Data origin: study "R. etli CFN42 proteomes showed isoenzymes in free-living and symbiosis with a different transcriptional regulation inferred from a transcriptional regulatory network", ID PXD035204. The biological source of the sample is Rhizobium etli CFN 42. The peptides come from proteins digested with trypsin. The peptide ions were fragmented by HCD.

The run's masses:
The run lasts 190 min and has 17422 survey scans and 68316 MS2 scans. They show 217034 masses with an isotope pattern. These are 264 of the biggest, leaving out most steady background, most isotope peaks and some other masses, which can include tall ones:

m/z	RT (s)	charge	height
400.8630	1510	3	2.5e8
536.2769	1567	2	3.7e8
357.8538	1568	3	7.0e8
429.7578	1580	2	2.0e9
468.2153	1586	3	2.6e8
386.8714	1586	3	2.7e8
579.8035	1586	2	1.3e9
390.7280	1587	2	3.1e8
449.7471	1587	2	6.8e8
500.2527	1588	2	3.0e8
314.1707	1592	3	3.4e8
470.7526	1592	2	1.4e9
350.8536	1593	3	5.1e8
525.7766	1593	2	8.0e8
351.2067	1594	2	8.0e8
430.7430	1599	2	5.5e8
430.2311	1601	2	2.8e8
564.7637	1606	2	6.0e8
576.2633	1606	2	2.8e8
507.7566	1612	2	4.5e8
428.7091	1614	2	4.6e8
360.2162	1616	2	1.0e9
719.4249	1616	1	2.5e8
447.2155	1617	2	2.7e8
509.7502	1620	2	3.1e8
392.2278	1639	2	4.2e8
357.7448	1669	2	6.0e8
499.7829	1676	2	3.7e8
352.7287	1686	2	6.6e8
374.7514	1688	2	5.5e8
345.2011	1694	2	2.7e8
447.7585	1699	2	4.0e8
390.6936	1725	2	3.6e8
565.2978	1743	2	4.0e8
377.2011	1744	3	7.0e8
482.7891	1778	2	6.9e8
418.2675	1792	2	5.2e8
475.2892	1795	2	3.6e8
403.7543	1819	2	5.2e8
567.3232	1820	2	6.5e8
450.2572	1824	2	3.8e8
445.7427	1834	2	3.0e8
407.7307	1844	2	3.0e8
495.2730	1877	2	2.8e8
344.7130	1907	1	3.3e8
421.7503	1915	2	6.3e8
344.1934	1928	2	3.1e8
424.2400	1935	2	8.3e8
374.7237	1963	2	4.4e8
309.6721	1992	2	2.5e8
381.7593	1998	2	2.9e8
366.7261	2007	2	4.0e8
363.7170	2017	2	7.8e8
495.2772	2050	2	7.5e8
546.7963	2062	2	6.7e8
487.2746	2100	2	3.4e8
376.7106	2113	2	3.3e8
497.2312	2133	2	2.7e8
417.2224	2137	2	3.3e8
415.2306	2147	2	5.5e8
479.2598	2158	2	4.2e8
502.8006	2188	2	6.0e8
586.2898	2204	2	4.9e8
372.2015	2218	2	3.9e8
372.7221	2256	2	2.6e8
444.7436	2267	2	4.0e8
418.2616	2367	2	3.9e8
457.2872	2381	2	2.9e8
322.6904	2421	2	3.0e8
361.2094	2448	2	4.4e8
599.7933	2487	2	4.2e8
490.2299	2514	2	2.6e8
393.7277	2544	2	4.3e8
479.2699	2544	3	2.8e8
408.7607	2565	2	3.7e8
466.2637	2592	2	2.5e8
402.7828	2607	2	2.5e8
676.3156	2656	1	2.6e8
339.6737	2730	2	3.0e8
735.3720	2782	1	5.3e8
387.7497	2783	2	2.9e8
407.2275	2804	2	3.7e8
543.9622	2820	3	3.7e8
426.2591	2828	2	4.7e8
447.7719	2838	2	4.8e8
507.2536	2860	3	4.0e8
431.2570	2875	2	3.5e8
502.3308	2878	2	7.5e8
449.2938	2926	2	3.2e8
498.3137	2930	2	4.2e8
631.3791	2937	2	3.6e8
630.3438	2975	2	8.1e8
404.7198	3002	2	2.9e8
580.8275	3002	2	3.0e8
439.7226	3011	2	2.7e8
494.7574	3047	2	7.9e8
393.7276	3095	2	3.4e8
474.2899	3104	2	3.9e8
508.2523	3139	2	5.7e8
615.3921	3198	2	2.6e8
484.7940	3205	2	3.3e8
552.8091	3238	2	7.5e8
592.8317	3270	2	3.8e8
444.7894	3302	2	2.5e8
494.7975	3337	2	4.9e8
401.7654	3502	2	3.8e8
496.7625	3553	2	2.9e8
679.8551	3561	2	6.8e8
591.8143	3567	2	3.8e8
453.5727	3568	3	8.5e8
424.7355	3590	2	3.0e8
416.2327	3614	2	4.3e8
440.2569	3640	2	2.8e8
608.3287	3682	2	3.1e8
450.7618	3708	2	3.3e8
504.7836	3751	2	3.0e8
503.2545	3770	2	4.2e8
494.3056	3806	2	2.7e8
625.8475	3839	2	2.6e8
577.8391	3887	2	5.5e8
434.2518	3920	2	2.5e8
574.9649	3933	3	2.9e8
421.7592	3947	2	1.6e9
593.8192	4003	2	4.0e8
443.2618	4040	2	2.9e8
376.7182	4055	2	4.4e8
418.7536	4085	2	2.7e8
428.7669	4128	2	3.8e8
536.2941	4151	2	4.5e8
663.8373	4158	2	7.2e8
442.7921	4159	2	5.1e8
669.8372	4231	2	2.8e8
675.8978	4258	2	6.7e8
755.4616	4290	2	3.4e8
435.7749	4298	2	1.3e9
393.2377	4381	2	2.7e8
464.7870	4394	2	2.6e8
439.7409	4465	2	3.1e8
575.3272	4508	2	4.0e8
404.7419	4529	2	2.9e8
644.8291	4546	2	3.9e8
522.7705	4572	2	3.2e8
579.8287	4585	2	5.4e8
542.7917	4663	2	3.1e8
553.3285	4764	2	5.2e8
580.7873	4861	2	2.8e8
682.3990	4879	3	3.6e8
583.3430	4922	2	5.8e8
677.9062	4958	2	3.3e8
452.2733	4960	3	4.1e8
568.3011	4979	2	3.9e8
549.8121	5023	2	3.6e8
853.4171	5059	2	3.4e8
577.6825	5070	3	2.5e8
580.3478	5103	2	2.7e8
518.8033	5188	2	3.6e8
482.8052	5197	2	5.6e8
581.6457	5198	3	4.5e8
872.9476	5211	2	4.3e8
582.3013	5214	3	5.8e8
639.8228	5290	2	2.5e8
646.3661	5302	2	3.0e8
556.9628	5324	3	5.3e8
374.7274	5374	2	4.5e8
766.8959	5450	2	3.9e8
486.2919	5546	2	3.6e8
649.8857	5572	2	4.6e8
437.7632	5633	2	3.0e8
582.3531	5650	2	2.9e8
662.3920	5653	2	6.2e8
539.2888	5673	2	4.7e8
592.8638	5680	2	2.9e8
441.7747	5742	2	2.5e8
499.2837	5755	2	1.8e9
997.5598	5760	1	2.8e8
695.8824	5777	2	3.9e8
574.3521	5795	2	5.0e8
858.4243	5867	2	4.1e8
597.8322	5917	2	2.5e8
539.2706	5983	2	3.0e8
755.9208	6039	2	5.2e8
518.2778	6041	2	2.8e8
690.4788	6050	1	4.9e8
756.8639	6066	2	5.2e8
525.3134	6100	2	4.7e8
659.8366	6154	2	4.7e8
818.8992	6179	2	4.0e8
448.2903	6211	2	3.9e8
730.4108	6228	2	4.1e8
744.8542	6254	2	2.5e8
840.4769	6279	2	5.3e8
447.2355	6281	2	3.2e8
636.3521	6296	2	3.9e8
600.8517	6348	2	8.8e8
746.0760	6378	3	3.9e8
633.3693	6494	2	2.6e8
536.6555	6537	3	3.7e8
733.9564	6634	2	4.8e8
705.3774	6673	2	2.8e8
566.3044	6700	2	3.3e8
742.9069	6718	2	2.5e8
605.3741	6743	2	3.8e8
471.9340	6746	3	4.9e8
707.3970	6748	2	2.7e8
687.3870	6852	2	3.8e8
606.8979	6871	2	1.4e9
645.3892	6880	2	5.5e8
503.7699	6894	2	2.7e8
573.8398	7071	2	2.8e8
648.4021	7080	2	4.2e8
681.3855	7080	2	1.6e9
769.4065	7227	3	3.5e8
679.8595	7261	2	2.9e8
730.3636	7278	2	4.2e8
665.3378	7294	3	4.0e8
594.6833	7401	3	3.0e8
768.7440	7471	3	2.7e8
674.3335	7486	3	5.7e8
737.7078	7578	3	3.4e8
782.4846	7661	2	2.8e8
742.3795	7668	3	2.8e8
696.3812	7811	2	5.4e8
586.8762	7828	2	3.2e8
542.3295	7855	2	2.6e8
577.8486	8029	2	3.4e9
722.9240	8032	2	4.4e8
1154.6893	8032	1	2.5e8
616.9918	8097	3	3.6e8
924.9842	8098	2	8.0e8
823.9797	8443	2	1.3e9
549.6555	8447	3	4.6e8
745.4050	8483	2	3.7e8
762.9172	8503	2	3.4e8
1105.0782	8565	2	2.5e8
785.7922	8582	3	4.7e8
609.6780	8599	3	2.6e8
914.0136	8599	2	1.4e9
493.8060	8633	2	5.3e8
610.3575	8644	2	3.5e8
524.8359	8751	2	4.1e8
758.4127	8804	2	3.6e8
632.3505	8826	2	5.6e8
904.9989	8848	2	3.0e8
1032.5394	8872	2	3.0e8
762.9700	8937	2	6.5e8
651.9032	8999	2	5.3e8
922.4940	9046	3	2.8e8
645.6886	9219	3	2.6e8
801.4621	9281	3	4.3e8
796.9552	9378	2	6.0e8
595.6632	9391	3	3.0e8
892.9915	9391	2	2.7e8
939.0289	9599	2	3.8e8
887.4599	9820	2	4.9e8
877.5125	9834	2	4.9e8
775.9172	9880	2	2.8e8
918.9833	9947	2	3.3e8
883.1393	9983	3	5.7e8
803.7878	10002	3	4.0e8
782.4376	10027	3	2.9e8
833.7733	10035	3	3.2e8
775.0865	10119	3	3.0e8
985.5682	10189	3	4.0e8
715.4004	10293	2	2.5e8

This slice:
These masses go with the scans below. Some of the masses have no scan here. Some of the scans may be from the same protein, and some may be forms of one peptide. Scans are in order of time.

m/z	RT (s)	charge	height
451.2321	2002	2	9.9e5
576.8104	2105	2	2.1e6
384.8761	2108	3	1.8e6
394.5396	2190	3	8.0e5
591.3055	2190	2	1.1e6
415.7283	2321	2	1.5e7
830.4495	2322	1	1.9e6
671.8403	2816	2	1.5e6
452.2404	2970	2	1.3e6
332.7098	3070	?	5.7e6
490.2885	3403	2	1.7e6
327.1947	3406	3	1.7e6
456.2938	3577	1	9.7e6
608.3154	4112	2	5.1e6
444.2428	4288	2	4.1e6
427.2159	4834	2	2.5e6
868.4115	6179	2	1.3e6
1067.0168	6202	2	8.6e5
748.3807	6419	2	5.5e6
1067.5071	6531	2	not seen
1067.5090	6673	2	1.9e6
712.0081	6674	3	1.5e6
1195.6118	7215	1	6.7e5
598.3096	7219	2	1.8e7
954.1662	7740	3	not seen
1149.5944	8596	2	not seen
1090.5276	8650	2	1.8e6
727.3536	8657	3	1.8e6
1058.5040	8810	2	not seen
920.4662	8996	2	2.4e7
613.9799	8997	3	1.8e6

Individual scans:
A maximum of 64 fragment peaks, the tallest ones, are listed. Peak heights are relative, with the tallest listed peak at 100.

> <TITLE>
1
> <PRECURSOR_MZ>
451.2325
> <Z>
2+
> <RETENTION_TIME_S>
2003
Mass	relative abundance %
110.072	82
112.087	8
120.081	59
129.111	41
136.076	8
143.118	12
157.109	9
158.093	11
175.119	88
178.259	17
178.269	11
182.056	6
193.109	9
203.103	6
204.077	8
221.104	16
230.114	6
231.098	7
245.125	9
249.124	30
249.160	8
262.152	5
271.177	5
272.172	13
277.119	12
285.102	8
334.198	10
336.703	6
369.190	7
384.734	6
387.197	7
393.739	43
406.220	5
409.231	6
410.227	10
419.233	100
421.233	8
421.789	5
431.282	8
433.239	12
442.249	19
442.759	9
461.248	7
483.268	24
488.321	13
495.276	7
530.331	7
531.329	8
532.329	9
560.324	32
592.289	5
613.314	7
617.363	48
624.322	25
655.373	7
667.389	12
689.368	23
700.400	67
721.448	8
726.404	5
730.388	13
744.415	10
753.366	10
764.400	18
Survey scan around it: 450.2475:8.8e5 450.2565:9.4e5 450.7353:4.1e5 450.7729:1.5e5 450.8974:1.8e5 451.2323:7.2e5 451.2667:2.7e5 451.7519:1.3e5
Potential peptides:
1. HM(+15.99)ELISR (99%)
Annotated peaks: H immonium (110.072) | R-NH3 immonium (112.087) | y1-H2O+ (157.109) | y1-NH3+ (158.093) | y1+ (175.119) | b2-CH4SO+ (221.104) | y2-NH3+ (245.125) | y2+ (262.152) | b2+ (285.102) | precursor-CH4SO++ (419.233) | y4+ (488.321) | y5+ (617.363) | y6-CH4SO+ (700.400) | y6+ (764.400)

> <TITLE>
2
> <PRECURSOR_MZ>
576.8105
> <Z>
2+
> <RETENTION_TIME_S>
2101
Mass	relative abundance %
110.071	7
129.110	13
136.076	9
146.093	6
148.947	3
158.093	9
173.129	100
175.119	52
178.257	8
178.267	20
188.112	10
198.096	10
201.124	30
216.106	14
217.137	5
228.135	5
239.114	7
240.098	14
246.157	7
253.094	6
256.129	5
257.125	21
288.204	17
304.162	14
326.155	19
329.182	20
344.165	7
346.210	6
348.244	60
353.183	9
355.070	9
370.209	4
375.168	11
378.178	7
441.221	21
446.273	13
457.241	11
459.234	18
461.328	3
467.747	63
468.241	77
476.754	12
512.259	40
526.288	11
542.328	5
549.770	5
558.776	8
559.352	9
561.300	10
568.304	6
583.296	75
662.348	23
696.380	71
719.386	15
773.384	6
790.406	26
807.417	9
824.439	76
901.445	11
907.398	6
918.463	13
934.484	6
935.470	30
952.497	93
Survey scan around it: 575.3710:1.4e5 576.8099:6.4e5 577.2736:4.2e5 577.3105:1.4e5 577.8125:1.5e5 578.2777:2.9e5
Potential peptides:
1. TVQQLAAHER (99%)
Annotated peaks: H immonium (110.071) | y1-NH3+ (158.093) | a2+ (173.129) | y1+ (175.119) | b2+ (201.124) | VQ internal (228.135) | QQ internal (257.125) | y2+ (304.162) | b3+ (329.182) | QQL internal (370.209) | y3+ (441.221) | b4+ (457.241) | y8-H2O++ (467.747) | y8-NH3++ (468.241) | y8++ (476.754) | y4+ (512.259) | y9++ (526.288) | y5+ (583.296) | y6+ (696.380) | y7-NH3+ (807.417) | y7+ (824.439) | y8-H2O+ (934.484) | y8-NH3+ (935.470) | y8+ (952.497)

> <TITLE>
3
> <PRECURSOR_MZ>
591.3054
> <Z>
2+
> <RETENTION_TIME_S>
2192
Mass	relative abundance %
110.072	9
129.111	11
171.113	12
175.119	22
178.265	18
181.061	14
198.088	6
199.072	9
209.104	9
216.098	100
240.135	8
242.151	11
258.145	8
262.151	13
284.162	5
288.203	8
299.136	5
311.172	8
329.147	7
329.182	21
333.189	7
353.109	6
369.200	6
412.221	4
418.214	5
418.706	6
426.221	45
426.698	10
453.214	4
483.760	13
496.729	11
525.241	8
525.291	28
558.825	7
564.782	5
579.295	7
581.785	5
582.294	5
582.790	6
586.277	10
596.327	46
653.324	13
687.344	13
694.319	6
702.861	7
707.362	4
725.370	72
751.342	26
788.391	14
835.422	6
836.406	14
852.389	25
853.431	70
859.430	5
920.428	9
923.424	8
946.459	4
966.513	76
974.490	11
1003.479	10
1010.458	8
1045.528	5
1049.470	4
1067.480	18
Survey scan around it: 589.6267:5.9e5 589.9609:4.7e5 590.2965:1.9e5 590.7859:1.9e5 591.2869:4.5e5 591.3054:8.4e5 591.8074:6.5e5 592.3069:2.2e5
Potential peptides:
1. SQLQEAVGGHR (99%)
Annotated peaks: H immonium (110.072) | y1+ (175.119) | b2-H2O+ (198.088) | b2-NH3+ (199.072) | b2+ (216.098) | QL internal (242.151) | b3-H2O+ (311.172) | QEA internal (329.147) | b3+ (329.182) | y3+ (369.200) | y8-H2O++ (418.214) | y8-NH3++ (418.706) | y4+ (426.221) | y9++ (483.760) | y5+ (525.291) | y6-NH3+ (579.295) | precursor-H2O++ (582.294) | precursor-NH3++ (582.790) | y6+ (596.327) | y7-H2O+ (707.362) | y7+ (725.370) | y8-H2O+ (835.422) | y8-NH3+ (836.406) | y8+ (853.431) | y9+ (966.513)
Likely also present: IGSATGDM(+15.99)VASR [z=2] - b2+ (171.113) | b3+ (258.145) | y2+ (262.151) | y3+ (333.189) | y6+ (694.319) | y7+ (751.342) | y8+ (852.389) | y9+ (923.424) | y10+ (1010.458) | y11+ (1067.480)

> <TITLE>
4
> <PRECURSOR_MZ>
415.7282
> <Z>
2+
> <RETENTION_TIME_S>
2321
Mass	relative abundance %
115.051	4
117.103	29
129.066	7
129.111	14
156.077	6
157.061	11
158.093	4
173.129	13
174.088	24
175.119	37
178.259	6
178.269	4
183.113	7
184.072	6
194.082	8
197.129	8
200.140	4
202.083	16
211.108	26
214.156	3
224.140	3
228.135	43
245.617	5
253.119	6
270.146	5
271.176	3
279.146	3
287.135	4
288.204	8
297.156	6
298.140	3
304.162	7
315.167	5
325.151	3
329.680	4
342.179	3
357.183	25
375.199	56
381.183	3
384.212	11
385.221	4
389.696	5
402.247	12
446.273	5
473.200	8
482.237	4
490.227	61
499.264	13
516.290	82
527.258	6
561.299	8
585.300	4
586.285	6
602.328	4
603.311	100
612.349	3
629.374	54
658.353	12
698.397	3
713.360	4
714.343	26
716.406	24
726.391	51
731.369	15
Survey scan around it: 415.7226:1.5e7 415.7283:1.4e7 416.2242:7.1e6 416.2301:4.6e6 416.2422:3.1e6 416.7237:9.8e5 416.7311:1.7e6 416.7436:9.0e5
Potential peptides:
1. NSLNNLR (99%)
Annotated peaks: y1-NH3+ (158.093) | a2+ (174.088) | y1+ (175.119) | b2-H2O+ (184.072) | b2+ (202.083) | y2-NH3+ (271.176) | y2+ (288.204) | b3-H2O+ (297.156) | b3-NH3+ (298.140) | b3+ (315.167) | LNN internal (342.179) | y3-NH3+ (385.221) | y3+ (402.247) | y4-NH3+ (499.264) | y4+ (516.290) | y5-NH3+ (612.349) | y5+ (629.374) | y6-H2O+ (698.397) | y6+ (716.406)

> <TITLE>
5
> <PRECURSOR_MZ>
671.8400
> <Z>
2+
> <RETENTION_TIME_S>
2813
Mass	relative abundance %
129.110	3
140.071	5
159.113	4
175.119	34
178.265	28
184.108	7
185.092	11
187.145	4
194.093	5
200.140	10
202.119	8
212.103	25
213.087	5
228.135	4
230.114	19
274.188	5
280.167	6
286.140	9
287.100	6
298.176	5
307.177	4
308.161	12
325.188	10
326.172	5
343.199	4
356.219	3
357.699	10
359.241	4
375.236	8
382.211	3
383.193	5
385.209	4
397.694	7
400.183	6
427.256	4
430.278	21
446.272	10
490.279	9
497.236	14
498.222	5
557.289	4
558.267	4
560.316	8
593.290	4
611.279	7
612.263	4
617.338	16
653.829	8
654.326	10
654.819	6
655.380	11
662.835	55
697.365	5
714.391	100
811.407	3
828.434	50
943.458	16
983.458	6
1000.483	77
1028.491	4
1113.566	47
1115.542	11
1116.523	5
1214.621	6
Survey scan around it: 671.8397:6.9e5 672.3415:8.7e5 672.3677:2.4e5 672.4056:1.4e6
Potential peptides:
1. QTIGDNPGNATVR (99%)
Annotated peaks: y1+ (175.119) | a2+ (202.119) | b2-H2O+ (212.103) | b2-NH3+ (213.087) | b2+ (230.114) | y2+ (274.188) | IGD internal (286.140) | GDN internal (287.100) | b3-H2O+ (325.188) | b3-NH3+ (326.172) | b3+ (343.199) | y7++ (357.699) | y3+ (375.236) | b4-H2O+ (382.211) | b4-NH3+ (383.193) | IGDN internal (400.183) | y4+ (446.272) | b5-H2O+ (497.236) | b5-NH3+ (498.222) | y11++ (557.289) | y5+ (560.316) | b6-H2O+ (611.279) | b6-NH3+ (612.263) | y6+ (617.338) | precursor-H2O++ (662.835) | y7-NH3+ (697.365) | y7+ (714.391) | y8-NH3+ (811.407) | y8+ (828.434) | y9+ (943.458) | y10-NH3+ (983.458) | y10+ (1000.483) | y11+ (1113.566) | y12+ (1214.621)

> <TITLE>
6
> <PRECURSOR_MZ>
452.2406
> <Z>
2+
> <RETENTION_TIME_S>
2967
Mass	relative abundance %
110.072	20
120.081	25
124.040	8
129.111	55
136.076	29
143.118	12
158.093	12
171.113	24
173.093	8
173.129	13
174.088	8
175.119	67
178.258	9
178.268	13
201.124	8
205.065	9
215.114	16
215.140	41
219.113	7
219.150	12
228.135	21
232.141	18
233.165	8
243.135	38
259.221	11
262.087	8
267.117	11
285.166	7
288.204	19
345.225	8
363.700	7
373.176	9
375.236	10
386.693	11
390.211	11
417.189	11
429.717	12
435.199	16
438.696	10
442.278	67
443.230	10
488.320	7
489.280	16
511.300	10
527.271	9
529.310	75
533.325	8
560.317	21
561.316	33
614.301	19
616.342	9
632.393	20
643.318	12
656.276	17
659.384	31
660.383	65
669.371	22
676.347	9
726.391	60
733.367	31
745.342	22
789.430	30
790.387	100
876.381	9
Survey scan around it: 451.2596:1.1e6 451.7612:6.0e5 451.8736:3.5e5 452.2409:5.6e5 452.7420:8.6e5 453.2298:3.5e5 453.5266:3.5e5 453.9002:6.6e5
Potential peptides:
1. LGGM(+15.99)SPLGR (50%)
2. IGGM(+15.99)SPLGR (50%)
Annotated peaks for the first candidate: a2+ (143.118) | y1-NH3+ (158.093) | b2+ (171.113) | y1+ (175.119) | y2-NH3+ (215.114) | b3+ (228.135) | y2+ (232.141) | GGM(+15.99) internal (262.087) | y3+ (345.225) | y8-H2O++ (386.693) | y4+ (442.278) | y5-H2O+ (511.300) | y5+ (529.310) | y7-CH4SO+ (669.371) | y6+ (676.347) | y8-CH4SO+ (726.391) | y7+ (733.367) | y8+ (790.387)

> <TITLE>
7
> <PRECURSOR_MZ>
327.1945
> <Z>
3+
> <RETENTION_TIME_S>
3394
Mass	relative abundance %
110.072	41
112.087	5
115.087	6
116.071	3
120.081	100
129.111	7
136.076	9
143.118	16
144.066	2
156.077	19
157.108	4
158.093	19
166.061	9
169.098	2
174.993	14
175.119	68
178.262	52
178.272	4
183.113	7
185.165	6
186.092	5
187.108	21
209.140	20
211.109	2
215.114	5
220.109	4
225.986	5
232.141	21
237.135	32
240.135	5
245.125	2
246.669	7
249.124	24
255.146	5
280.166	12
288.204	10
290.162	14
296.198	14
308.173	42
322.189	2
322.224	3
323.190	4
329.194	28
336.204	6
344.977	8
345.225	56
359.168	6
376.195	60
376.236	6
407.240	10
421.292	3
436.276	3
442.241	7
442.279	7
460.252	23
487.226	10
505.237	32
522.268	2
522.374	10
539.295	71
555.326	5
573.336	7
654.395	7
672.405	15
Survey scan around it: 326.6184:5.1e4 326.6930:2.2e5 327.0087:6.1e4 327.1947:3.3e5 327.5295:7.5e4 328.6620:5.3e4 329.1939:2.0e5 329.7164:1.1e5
Potential peptides:
1. AVHVIDGIR (99%)
Annotated peaks: H immonium (110.072) | R-NH3 immonium (112.087) | a2+ (143.118) | y1-H2O+ (157.108) | y1-NH3+ (158.093) | y1+ (175.119) | y2+ (288.204) | b3-H2O+ (290.162) | b3+ (308.173) | VHV internal (336.204) | y3+ (345.225) | b4+ (407.240) | y4-H2O+ (442.241) | y4+ (460.252) | y5-H2O+ (555.326) | y5+ (573.336) | y6-H2O+ (654.395) | y6+ (672.405)

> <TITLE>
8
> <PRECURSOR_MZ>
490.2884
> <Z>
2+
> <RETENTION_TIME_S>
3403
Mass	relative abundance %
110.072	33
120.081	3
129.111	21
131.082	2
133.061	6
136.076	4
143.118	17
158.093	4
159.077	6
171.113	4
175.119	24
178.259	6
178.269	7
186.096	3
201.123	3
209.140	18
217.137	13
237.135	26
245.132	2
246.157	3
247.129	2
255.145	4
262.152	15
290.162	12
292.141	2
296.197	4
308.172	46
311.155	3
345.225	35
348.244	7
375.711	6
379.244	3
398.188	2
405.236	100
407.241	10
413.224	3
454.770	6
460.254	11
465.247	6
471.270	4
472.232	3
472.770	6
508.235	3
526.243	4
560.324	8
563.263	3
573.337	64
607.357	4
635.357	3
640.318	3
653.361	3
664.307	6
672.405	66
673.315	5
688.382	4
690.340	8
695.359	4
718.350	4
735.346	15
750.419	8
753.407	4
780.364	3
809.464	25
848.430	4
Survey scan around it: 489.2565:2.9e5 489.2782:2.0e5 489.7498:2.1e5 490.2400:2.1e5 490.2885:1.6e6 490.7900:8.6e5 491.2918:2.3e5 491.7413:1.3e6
Same neutral mass as scan 7, at another charge and at about the same time. Recurring here: that scan's b3+, b4+, y1+, y3+, y4+, y5+ and y6+.
Potential peptides:
1. AVHVIDGIR (99%)
Annotated peaks: H immonium (110.072) | a2+ (143.118) | y1-NH3+ (158.093) | b2+ (171.113) | y1+ (175.119) | VH-CO internal (209.140) | VH internal (237.135) | b3-H2O+ (290.162) | b3+ (308.172) | y3+ (345.225) | a4+ (379.244) | y7++ (405.236) | b4+ (407.241) | y8++ (454.770) | y4+ (460.254) | HVID internal (465.247) | y5+ (573.337) | a6+ (607.357) | b6+ (635.357) | y6+ (672.405) | y7+ (809.464)

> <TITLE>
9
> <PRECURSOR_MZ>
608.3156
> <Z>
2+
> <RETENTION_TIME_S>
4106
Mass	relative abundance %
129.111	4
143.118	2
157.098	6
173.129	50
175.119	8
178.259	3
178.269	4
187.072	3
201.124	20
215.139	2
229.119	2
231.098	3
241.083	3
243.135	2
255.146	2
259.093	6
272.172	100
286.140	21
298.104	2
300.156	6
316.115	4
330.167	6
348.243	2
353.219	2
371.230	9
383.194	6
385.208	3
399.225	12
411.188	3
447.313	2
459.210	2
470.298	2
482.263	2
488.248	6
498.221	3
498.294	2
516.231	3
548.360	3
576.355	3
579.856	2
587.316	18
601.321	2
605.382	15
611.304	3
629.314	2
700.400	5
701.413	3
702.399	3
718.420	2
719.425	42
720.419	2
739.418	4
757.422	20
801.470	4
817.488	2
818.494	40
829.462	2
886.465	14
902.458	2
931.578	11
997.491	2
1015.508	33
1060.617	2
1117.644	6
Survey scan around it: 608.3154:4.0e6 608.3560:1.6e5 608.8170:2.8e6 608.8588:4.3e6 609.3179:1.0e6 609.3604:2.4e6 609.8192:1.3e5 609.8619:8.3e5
Potential peptides:
1. TVEEGIVTDPR (99%)
Annotated peaks: a2+ (173.129) | y1+ (175.119) | EG internal (187.072) | b2+ (201.124) | VE internal (229.119) | EE-CO internal (231.098) | EE-H2O internal (241.083) | y2-NH3+ (255.146) | EE internal (259.093) | y2+ (272.172) | EEG-H2O internal (298.104) | EGI internal (300.156) | EEG internal (316.115) | b3+ (330.167) | GIVT internal (371.230) | EGIV internal (399.225) | b4+ (459.210) | y4+ (488.248) | b5-H2O+ (498.221) | b5+ (516.231) | y5+ (587.316) | a6+ (601.321) | b6-H2O+ (611.304) | b6+ (629.314) | y6+ (700.400) | y7-H2O+ (739.418) | y7+ (757.422) | y8+ (886.465) | y9-H2O+ (997.491) | y9+ (1015.508)

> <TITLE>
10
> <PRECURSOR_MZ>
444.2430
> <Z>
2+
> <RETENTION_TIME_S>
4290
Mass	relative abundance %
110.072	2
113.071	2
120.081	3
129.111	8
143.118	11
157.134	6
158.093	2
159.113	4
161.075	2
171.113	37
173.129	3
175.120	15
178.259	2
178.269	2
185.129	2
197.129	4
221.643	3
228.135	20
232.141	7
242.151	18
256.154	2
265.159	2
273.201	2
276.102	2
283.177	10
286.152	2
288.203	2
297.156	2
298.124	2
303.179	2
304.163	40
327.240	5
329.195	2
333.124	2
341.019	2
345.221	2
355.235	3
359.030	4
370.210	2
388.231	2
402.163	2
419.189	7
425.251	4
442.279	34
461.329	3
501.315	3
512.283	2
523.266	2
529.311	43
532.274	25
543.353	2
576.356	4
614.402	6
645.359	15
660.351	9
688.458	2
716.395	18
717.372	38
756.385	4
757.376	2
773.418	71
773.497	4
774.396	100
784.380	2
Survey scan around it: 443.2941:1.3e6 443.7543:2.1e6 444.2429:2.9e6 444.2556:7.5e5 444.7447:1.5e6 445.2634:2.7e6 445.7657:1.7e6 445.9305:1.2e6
Potential peptides:
1. LGGMSPLGR (50%)
2. IGGMSPLGR (50%)
Annotated peaks for the first candidate: a2+ (143.118) | y1-NH3+ (158.093) | b2+ (171.113) | y1+ (175.120) | y4++ (221.643) | b3+ (228.135) | y2+ (232.141) | y5-H2O++ (256.154) | y5++ (265.159) | GMS internal (276.102) | GGMS internal (333.124) | y3+ (345.221) | y4-NH3+ (425.251) | y4+ (442.279) | y5-NH3+ (512.283) | y5+ (529.311) | y6+ (660.351) | y7+ (717.372) | y8-H2O+ (756.385) | y8+ (774.396)

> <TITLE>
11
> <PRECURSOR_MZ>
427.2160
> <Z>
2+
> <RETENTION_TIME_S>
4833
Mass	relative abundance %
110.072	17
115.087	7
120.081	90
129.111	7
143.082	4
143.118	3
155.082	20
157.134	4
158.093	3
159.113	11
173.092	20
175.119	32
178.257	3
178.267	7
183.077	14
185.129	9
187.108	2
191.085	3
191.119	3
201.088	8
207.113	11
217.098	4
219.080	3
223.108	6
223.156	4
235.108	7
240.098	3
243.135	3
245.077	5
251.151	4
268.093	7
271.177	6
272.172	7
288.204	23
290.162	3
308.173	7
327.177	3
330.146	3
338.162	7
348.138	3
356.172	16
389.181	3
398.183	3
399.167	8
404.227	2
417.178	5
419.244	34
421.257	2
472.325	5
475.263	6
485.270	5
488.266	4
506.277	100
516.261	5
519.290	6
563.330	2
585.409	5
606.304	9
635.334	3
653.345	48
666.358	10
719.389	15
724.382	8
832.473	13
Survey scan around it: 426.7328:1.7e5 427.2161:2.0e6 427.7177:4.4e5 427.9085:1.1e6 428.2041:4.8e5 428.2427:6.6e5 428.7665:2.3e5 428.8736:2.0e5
Potential peptides:
1. EAFSMIR (99%)
Annotated peaks: F immonium (120.081) | y1-NH3+ (158.093) | a2+ (173.092) | y1+ (175.119) | b2-H2O+ (183.077) | SM-CO internal (191.085) | b2+ (201.088) | FS-CO internal (207.113) | FS-H2O internal (217.098) | SM internal (219.080) | FS internal (235.108) | y2-NH3+ (271.177) | y2+ (288.204) | y5++ (327.177) | b3-H2O+ (330.146) | b4-H2O+ (417.178) | y3+ (419.244) | y4-H2O+ (488.266) | y4+ (506.277) | y5-H2O+ (635.334) | y5+ (653.345) | y6+ (724.382)

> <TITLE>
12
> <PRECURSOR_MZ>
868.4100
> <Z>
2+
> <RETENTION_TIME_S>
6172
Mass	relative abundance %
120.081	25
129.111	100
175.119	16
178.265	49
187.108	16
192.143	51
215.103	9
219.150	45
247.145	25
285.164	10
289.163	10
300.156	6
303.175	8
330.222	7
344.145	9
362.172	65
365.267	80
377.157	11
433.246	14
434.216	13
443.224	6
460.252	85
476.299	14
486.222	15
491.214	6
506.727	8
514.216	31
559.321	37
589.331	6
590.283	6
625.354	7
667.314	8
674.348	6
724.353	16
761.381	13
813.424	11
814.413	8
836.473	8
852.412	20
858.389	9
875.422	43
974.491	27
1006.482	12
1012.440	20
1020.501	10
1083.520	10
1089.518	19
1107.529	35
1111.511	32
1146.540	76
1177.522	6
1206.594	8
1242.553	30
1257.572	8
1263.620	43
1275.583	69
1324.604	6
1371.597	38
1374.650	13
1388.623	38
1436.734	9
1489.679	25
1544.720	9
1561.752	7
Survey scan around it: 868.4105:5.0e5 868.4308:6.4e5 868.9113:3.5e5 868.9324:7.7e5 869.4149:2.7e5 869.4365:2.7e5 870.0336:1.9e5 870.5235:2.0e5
Potential peptides:
1. FVDVEGDVNSDVPSTR (99%)
Annotated peaks: F immonium (120.081) | y1+ (175.119) | VD-CO internal (187.108) | VD internal (215.103) | a2+ (219.150) | b2+ (247.145) | DVE internal (344.145) | b3+ (362.172) | y4+ (460.252) | y5+ (559.321) | b5+ (590.283) | y6+ (674.348) | y7+ (761.381) | y8-NH3+ (858.389) | y8+ (875.422) | y9+ (974.491) | y10+ (1089.518) | y11+ (1146.540) | y12-H2O+ (1257.572) | y12+ (1275.583) | y13+ (1374.650) | y14+ (1489.679)

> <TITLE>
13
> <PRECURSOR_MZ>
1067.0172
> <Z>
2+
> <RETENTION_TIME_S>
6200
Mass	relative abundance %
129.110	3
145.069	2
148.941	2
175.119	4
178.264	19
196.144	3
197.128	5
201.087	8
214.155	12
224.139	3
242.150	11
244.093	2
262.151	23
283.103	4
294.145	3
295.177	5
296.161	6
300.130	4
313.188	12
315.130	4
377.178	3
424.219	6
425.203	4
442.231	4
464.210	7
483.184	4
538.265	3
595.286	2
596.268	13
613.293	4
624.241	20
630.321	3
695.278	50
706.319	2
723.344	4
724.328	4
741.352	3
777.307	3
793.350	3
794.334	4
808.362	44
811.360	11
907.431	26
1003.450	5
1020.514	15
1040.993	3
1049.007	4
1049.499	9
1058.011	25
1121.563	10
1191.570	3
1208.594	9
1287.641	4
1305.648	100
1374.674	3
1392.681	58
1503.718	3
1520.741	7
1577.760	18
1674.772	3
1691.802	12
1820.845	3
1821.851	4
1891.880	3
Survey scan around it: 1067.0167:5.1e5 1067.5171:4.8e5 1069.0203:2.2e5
Potential peptides:
1. QLAENGQSPSTLVIAC(+57.02)SDSR (99%)
Annotated peaks: y1+ (175.119) | AE internal (201.087) | a2+ (214.155) | b2-H2O+ (224.139) | b2+ (242.150) | EN internal (244.093) | y2+ (262.151) | b3-H2O+ (295.177) | b3-NH3+ (296.161) | NGQ internal (300.130) | b3+ (313.188) | AEN internal (315.130) | y3+ (377.178) | b4-H2O+ (424.219) | b4-NH3+ (425.203) | b4+ (442.231) | y4+ (464.210) | b5-H2O+ (538.265) | b6-H2O+ (595.286) | b6-NH3+ (596.268) | b6+ (613.293) | y5+ (624.241) | y6+ (695.278) | b7-H2O+ (723.344) | b7-NH3+ (724.328) | b7+ (741.352) | y7+ (808.362) | b8-NH3+ (811.360) | y8+ (907.431) | y9+ (1020.514) | precursor-H2O++ (1058.011) | y10+ (1121.563) | y11-NH3+ (1191.570) | y11+ (1208.594) | y12-H2O+ (1287.641) | y12+ (1305.648) | y13-H2O+ (1374.674) | y13+ (1392.681) | y14-NH3+ (1503.718) | y14+ (1520.741) | y15+ (1577.760) | y16-NH3+ (1674.772) | y16+ (1691.802) | y17+ (1820.845) | y17+ isotope (1821.851) | y18+ (1891.880)

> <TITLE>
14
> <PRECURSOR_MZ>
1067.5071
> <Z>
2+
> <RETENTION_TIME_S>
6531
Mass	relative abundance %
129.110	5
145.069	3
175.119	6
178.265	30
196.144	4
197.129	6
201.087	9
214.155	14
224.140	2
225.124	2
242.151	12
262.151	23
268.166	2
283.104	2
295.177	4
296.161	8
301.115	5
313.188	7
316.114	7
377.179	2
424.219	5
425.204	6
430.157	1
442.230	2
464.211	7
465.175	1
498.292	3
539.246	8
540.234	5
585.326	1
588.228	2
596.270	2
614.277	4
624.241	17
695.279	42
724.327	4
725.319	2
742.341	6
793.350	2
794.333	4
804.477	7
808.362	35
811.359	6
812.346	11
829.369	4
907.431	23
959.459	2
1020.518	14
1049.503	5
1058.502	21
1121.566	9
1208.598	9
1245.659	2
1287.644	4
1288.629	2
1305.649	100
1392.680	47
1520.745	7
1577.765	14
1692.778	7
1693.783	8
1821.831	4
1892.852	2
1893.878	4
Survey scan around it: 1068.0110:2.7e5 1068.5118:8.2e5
Against scan 13, the neutral mass is about 0.98 Da heavier. Shared peaks include scan 13's y8+, y9+, y10+, y11+, y12+, y13+, y14+ and y15+. Shifted by that mass: scan 13's b6+ to 614.277, b7+ to 742.341, y16+ to 1692.778, y17+ to 1821.831, y18+ to 1892.852.
Potential peptides:
1. QLAEN(+0.98)GQSPSTLVIAC(+57.02)SDSR (99%)
Annotated peaks: y1+ (175.119) | AE internal (201.087) | a2+ (214.155) | b2-H2O+ (224.140) | b2-NH3+ (225.124) | b2+ (242.151) | y2+ (262.151) | b3-H2O+ (295.177) | b3-NH3+ (296.161) | N(+0.98)GQ internal (301.115) | b3+ (313.188) | AEN(+0.98) internal (316.114) | y3+ (377.179) | b4-H2O+ (424.219) | b4-NH3+ (425.204) | EN(+0.98)GQ internal (430.157) | b4+ (442.230) | y4+ (464.211) | PSTLV internal (498.292) | b5-H2O+ (539.246) | b5-NH3+ (540.234) | b6-H2O+ (596.270) | b6+ (614.277) | y5+ (624.241) | y6+ (695.279) | b7-H2O+ (724.327) | b7+ (742.341) | y7+ (808.362) | b8-H2O+ (811.359) | b8-NH3+ (812.346) | b8+ (829.369) | y8+ (907.431) | y9+ (1020.518) | precursor-H2O++ (1058.502) | y10+ (1121.566) | y11+ (1208.598) | y12-H2O+ (1287.644) | y12-NH3+ (1288.629) | y12+ (1305.649) | y13+ (1392.680) | y14+ (1520.745) | y15+ (1577.765) | y16+ (1692.778) | y16+ isotope (1693.783) | y17+ (1821.831) | y18+ (1892.852)

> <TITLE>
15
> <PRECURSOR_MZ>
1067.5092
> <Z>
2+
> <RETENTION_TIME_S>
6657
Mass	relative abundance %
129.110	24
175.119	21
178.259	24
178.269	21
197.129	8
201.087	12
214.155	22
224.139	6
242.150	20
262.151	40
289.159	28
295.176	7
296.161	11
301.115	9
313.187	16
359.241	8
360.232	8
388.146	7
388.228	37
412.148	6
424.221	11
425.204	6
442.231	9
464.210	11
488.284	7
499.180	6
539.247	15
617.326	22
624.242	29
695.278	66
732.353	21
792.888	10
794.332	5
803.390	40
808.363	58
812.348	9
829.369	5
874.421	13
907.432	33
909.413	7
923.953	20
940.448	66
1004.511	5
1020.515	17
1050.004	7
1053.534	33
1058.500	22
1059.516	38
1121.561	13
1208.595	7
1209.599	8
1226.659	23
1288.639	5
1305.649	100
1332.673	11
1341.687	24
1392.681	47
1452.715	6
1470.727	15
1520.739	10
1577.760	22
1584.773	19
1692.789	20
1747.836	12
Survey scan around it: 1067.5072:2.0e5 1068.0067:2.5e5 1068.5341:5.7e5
The same precursor as scan 14, but 2 min later. Recurring here: scan 14's y9+, y10+, y11+, y12+, y13+, y14+, y15+ and y16+.
Potential peptides:
1. QLAEN(+0.98)GQSPSTLVIAC(+57.02)SDSR (99%)
Annotated peaks: y1+ (175.119) | AE internal (201.087) | a2+ (214.155) | b2-H2O+ (224.139) | b2+ (242.150) | y2+ (262.151) | b3-H2O+ (295.176) | b3-NH3+ (296.161) | N(+0.98)GQ internal (301.115) | b3+ (313.187) | N(+0.98)GQS internal (388.146) | b4-H2O+ (424.221) | b4-NH3+ (425.204) | b4+ (442.231) | y4+ (464.210) | b5-H2O+ (539.247) | y5+ (624.242) | y6+ (695.278) | y7+ (808.363) | b8-NH3+ (812.348) | b8+ (829.369) | y8+ (907.432) | y9+ (1020.515) | precursor-H2O++ (1058.500) | y10+ (1121.561) | y11+ (1208.595) | y11+ isotope (1209.599) | y12+ (1305.649) | y13+ (1392.681) | y14+ (1520.739) | y15+ (1577.760) | y16+ (1692.789)

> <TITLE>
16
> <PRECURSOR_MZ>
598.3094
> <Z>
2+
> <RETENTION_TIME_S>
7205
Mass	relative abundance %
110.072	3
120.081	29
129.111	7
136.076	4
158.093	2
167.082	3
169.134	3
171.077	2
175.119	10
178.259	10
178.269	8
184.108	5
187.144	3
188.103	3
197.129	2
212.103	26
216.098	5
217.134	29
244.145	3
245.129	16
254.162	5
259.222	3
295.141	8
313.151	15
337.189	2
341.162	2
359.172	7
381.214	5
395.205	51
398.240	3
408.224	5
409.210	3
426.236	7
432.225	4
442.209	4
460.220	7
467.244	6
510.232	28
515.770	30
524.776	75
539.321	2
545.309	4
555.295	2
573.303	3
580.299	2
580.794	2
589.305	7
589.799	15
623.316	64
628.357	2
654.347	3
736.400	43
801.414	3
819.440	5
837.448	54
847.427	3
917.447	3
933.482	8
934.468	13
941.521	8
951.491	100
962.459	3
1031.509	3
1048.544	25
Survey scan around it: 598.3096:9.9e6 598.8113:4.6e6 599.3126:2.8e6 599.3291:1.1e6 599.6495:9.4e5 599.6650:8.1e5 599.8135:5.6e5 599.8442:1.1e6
Potential peptides:
1. FPNTLLDGYR (99%)
Annotated peaks: F immonium (120.081) | Y immonium (136.076) | y1-NH3+ (158.093) | y1+ (175.119) | PN-CO internal (184.108) | NT-CO internal (188.103) | PN internal (212.103) | NT internal (216.098) | a2+ (217.134) | b2+ (245.129) | PNT-H2O internal (295.141) | PNT internal (313.151) | b3-H2O+ (341.162) | b3+ (359.172) | y3+ (395.205) | PNTL internal (426.236) | a4+ (432.225) | b4-H2O+ (442.209) | b4+ (460.220) | y8-H2O++ (467.244) | y4+ (510.232) | y9-H2O++ (515.770) | y9++ (524.776) | PNTLL internal (539.321) | a5+ (545.309) | b5-H2O+ (555.295) | b5+ (573.303) | precursor-H2O++ (589.305) | precursor-NH3++ (589.799) | y5+ (623.316) | PNTLLD internal (654.347) | y6+ (736.400) | b7+ (801.414) | y7-H2O+ (819.440) | y7+ (837.448) | y8-H2O+ (933.482) | y8-NH3+ (934.468) | y8+ (951.491) | y9-NH3+ (1031.509) | y9+ (1048.544)

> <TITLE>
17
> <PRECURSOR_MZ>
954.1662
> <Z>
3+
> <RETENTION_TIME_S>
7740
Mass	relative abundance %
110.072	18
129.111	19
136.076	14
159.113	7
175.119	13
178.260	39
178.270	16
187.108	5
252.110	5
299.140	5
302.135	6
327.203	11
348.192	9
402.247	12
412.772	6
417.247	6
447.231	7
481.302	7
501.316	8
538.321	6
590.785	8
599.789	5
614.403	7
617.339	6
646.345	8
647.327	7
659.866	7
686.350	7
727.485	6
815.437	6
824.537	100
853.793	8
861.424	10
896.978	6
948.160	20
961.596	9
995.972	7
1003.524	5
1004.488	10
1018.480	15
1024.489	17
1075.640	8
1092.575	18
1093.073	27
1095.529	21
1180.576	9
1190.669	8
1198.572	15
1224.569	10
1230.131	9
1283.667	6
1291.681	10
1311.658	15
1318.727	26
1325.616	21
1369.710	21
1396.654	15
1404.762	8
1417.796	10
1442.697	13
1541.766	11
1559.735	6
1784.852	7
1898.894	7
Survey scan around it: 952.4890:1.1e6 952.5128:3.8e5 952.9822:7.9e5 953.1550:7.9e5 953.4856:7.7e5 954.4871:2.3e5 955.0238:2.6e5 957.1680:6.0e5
Potential peptides:
1. SVDVERPQGETIMVGADNHPLLVLNR at M+1 (99%)
Annotated peaks: H immonium (110.072) | a2+ (159.113) | y1+ (175.119) | b2+ (187.108) | NH internal (252.110) | b3+ (302.135) | VLN internal (327.203) | y3+ (402.247) | y7++ (412.772) | b8-H2O++ (447.231) | y8++ (481.302) | y4+ (501.316) | y9++ (538.321) | b11-H2O++ (590.785) | b11++ (599.789) | y5+ (614.403) | b12-H2O++ (647.327) | y12++ (659.866) | b6+ (686.350) | y6+ (727.485) | y7+ (824.537) | precursor-NH3+++ (948.160) | y8+ (961.596) | b19++ (1018.480) | y9+ (1075.640) | y10+ (1190.669) | b11+ (1198.572) | a12+ (1283.667) | b12+ (1311.658) | y12+ (1318.727) | y13+ (1417.796) | b13+ (1442.697) | b14+ (1541.766) | b17+ (1784.852) | b18+ (1898.894)

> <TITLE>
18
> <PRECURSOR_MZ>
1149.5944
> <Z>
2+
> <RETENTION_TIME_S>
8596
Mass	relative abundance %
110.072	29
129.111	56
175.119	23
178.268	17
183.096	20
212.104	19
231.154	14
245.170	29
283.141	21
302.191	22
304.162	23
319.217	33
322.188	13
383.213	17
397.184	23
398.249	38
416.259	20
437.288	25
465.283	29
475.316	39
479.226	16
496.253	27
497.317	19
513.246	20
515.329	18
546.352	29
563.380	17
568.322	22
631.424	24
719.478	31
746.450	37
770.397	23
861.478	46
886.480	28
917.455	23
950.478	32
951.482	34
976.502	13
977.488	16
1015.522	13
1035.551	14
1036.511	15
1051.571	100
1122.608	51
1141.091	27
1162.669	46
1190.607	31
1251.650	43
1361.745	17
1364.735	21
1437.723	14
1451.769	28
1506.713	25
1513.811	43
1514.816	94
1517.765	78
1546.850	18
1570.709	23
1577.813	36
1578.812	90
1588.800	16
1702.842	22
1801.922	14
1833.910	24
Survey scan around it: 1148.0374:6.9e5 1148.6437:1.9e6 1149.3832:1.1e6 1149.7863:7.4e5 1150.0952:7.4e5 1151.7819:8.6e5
Potential peptides:
1. FLSLEEQSLEAPAITRPPHY (90%)
Annotated peaks: H immonium (110.072) | y4+ (513.246) | y6+ (770.397) | y9+ (1051.571) | y10+ (1122.608) | precursor-NH3++ (1141.091) | y11+ (1251.650) | y12+ (1364.735) | y13+ (1451.769)

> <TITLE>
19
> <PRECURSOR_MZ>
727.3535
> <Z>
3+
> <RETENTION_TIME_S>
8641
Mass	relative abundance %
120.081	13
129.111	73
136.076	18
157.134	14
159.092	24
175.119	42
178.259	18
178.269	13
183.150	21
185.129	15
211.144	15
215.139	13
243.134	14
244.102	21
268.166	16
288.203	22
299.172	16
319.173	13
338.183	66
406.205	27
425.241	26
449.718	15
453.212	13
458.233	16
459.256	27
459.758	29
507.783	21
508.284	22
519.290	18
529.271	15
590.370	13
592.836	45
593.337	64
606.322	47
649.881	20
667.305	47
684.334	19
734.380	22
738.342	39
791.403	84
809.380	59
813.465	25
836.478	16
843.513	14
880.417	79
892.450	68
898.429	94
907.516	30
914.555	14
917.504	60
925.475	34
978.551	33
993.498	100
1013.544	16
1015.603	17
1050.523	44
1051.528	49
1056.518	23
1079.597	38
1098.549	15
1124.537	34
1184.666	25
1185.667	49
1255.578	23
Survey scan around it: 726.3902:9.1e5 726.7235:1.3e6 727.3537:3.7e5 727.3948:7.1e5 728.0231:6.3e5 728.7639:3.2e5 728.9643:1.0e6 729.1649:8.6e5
Potential peptides:
1. LANAQDALQMMTTGQSLSGSR (99%)
Annotated peaks: a2+ (157.134) | y1+ (175.119) | b2+ (185.129) | b3+ (299.172) | y3+ (319.173) | y4+ (406.205) | y5+ (519.290) | y6+ (606.322) | b7-NH3+ (667.305) | b7+ (684.334) | y7+ (734.380) | y8+ (791.403) | y9+ (892.450) | b9+ (925.475) | y10+ (993.498) | b10+ (1056.518) | y11+ (1124.537) | y12+ (1255.578)

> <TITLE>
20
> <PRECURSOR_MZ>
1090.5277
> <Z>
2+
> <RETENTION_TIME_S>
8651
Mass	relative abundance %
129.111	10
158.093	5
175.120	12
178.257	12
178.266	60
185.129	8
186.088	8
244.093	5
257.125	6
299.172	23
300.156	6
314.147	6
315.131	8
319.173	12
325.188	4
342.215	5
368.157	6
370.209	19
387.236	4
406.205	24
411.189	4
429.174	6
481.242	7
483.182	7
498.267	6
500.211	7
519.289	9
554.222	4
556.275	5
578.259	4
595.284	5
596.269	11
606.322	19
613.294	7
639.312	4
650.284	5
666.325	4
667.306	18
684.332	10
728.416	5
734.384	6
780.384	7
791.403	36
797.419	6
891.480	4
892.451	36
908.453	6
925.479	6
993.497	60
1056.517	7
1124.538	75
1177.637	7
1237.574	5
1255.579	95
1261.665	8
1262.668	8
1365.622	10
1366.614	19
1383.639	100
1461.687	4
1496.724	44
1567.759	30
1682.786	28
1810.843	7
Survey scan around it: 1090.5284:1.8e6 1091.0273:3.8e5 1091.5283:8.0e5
Same neutral mass as scan 19, in a different charge state and at about the same time. Shared peaks include that scan's y5+, y6+, y7+, y8+, y9+, y10+, y11+ and y12+.
Potential peptides:
1. LANAQDALQMMTTGQSLSGSR (99%)
Annotated peaks: y1-NH3+ (158.093) | y1+ (175.120) | b2+ (185.129) | AN internal (186.088) | QD internal (244.093) | ANA internal (257.125) | b3+ (299.172) | DAL internal (300.156) | NAQ internal (314.147) | AQD internal (315.131) | y3+ (319.173) | a4+ (342.215) | b4+ (370.209) | y4+ (406.205) | NAQD internal (429.174) | b5-NH3+ (481.242) | b5+ (498.267) | y5+ (519.289) | b6-H2O+ (595.284) | b6-NH3+ (596.269) | y6+ (606.322) | b6+ (613.294) | b7-H2O+ (666.325) | b7-NH3+ (667.306) | b7+ (684.332) | y7+ (734.384) | b8-NH3+ (780.384) | y8+ (791.403) | b8+ (797.419) | y9+ (892.451) | b9-NH3+ (908.453) | b9+ (925.479) | y10+ (993.497) | b10+ (1056.517) | y11+ (1124.538) | y12-H2O+ (1237.574) | y12+ (1255.579) | y13-H2O+ (1365.622) | y13-NH3+ (1366.614) | y13+ (1383.639) | y14+ (1496.724) | y15+ (1567.759) | y16+ (1682.786) | y17+ (1810.843)

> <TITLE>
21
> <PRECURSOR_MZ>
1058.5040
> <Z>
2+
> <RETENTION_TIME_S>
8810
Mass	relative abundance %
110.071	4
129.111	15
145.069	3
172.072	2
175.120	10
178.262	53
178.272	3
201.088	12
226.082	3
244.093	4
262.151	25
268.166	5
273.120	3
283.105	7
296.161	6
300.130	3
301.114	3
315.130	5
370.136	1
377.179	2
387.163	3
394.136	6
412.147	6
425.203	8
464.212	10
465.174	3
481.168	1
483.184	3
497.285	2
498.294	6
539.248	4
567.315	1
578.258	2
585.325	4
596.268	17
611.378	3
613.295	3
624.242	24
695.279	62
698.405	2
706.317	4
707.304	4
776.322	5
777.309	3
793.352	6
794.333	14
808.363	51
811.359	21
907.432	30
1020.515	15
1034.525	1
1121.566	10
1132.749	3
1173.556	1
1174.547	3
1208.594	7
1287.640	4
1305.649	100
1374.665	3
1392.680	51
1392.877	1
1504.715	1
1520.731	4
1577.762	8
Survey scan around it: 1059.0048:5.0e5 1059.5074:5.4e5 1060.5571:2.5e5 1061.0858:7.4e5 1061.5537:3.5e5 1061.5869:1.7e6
Compared with scan 13, the neutral mass is about 17.03 Da lighter. Recurring here: scan 13's y8+, y9+, y10+, y11+, y12+, y13+, y14+ and y15+. Shifted by that mass: scan 13's b3+ to 296.161, b4+ to 425.203, b6+ to 596.268.
Potential peptides:
1. (-17.03)-QLAENGQSPSTLVIAC(+57.02)SDSR (99%)
Annotated peaks: NG internal (172.072) | y1+ (175.120) | AE internal (201.088) | EN-H2O internal (226.082) | EN internal (244.093) | y2+ (262.151) | a3+ (268.166) | GQS internal (273.120) | ENG-H2O internal (283.105) | b3+ (296.161) | NGQ internal (300.130) | ENG internal (301.114) | AEN internal (315.130) | y3+ (377.179) | NGQS internal (387.163) | b4+ (425.203) | y4+ (464.212) | PSTLV internal (498.294) | b5+ (539.248) | b6-H2O+ (578.258) | b6+ (596.268) | PSTLVI internal (611.378) | y5+ (624.242) | y6+ (695.279) | b7-H2O+ (706.317) | b7-NH3+ (707.304) | b8-H2O+ (793.352) | b8-NH3+ (794.333) | y7+ (808.363) | b8+ (811.359) | y8+ (907.432) | y9+ (1020.515) | y10+ (1121.566) | y11+ (1208.594) | y12-H2O+ (1287.640) | y12+ (1305.649) | y13-H2O+ (1374.665) | y13+ (1392.680) | y14+ (1520.731) | y15+ (1577.762)

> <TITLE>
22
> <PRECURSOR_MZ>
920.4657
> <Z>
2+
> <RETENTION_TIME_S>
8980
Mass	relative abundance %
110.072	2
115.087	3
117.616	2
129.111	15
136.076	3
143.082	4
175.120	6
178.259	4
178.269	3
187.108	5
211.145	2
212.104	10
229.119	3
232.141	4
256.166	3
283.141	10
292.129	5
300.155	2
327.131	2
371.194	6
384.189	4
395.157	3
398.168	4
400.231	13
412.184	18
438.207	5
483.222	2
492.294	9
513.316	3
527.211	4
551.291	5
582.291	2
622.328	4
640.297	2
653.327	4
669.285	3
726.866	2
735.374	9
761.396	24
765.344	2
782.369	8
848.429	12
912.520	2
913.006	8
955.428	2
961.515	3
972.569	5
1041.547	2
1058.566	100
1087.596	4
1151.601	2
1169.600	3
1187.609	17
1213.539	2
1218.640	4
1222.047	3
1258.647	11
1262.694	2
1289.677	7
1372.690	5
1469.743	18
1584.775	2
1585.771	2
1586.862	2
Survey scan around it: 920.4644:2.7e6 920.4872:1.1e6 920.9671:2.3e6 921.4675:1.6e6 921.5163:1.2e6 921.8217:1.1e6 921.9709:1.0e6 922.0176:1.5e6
Potential peptides:
1. AALDPNAEPLSPGDFIGR (99%)
Annotated peaks: a2+ (115.087) | b2+ (143.082) | y1+ (175.120) | PL internal (211.145) | PN internal (212.104) | LD internal (229.119) | y2+ (232.141) | b3+ (256.166) | PNA internal (283.141) | ALD internal (300.155) | DPN internal (327.131) | b4+ (371.194) | DPNA internal (398.168) | PNAE internal (412.184) | y4+ (492.294) | b6+ (582.291) | b7+ (653.327) | y14-NH3++ (726.866) | y14++ (735.374) | y7+ (761.396) | b8-NH3+ (765.344) | b8+ (782.369) | y8+ (848.429) | y9+ (961.515) | y10-NH3+ (1041.547) | y10+ (1058.566) | y11-H2O+ (1169.600) | y11+ (1187.609) | y12+ (1258.647) | y13+ (1372.690) | y14+ (1469.743) | y15+ (1584.775) | y15+ isotope (1585.771)

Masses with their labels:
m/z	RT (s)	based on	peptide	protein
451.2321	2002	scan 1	HM(+15.99)ELISR	fadB2
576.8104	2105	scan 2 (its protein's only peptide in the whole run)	TVQQLAAHER	traAa (rests on one peptide)
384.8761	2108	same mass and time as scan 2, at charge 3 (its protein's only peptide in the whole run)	TVQQLAAHER	traAa (rests on one peptide)
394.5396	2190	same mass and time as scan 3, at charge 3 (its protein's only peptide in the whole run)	SQLQEAVGGHR	Probable adenosylmethionine--8-amino-7-oxononanoate aminotransferaseprotein (Q2JZ93) (rests on one peptide)
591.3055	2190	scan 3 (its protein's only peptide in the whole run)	SQLQEAVGGHR	Probable adenosylmethionine--8-amino-7-oxononanoate aminotransferaseprotein (Q2JZ93) (rests on one peptide)
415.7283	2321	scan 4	NSLNNLR	cynT
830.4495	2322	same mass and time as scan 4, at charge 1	NSLNNLR	cynT
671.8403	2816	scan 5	QTIGDNPGNATVR	Hypothetical conserved protein (Q2K5R4)
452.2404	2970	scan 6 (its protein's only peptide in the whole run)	LGGM(+15.99)SPLGR (I or L uncertain)	Probable oxidoreductase protein (Q2K9C9) (rests on one peptide)
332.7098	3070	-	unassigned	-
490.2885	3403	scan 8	AVHVIDGIR	Hypothetical conserved protein (Q2K5R4)
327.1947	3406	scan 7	AVHVIDGIR	Hypothetical conserved protein (Q2K5R4)
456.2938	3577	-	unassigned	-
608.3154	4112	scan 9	TVEEGIVTDPR	fadB2
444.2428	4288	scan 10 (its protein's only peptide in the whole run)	LGGMSPLGR (I or L uncertain)	Probable oxidoreductase protein (Q2K9C9) (rests on one peptide)
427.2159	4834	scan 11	EAFSMIR	fadB2
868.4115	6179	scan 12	FVDVEGDVNSDVPSTR	Hypothetical conserved protein (Q2K5R4)
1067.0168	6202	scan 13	QLAENGQSPSTLVIAC(+57.02)SDSR	cynT
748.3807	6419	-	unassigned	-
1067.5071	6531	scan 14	QLAEN(+0.98)GQSPSTLVIAC(+57.02)SDSR	cynT
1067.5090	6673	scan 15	QLAEN(+0.98)GQSPSTLVIAC(+57.02)SDSR	cynT
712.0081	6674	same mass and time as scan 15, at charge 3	QLAEN(+0.98)GQSPSTLVIAC(+57.02)SDSR	cynT
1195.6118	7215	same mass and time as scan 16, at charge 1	FPNTLLDGYR	cynT
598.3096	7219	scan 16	FPNTLLDGYR	cynT
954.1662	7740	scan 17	SVDVERPQGETIMVGADNHPLLVLNR at M+1	Hypothetical conserved protein (Q2K5R4)
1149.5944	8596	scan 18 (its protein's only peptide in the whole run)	FLSLEEQSLEAPAITRPPHY	slyX (rests on one peptide)
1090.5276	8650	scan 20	LANAQDALQMMTTGQSLSGSR	fadB2
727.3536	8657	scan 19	LANAQDALQMMTTGQSLSGSR	fadB2
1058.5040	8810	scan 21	(-17.03)-QLAENGQSPSTLVIAC(+57.02)SDSR	cynT
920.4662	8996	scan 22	AALDPNAEPLSPGDFIGR	cynT
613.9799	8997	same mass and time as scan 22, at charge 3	AALDPNAEPLSPGDFIGR	cynT

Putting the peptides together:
- Scans 1, 9, 11, 19 and 20: 4 peptides of Enoyl-CoA hydratase protein (fadB2, Q2KCQ9). These scans cover residues 170-190, 297-303, 582-588 and 652-662 of its 738 residues.
- Scans 4, 13, 14, 15, 16, 21 and 22: 4 peptides of Carbonic anhydrase (cynT, Q2K2U0). These scans cover residues 4-13, 29-48, 113-130 and 164-170 of its 213 residues.
- Scans 5, 7, 8, 12 and 17: 4 peptides of Hypothetical conserved protein (RHE_CH03055, Q2K5R4). These scans cover residues 107-122, 267-275, 446-471 and 534-546 of its 690 residues.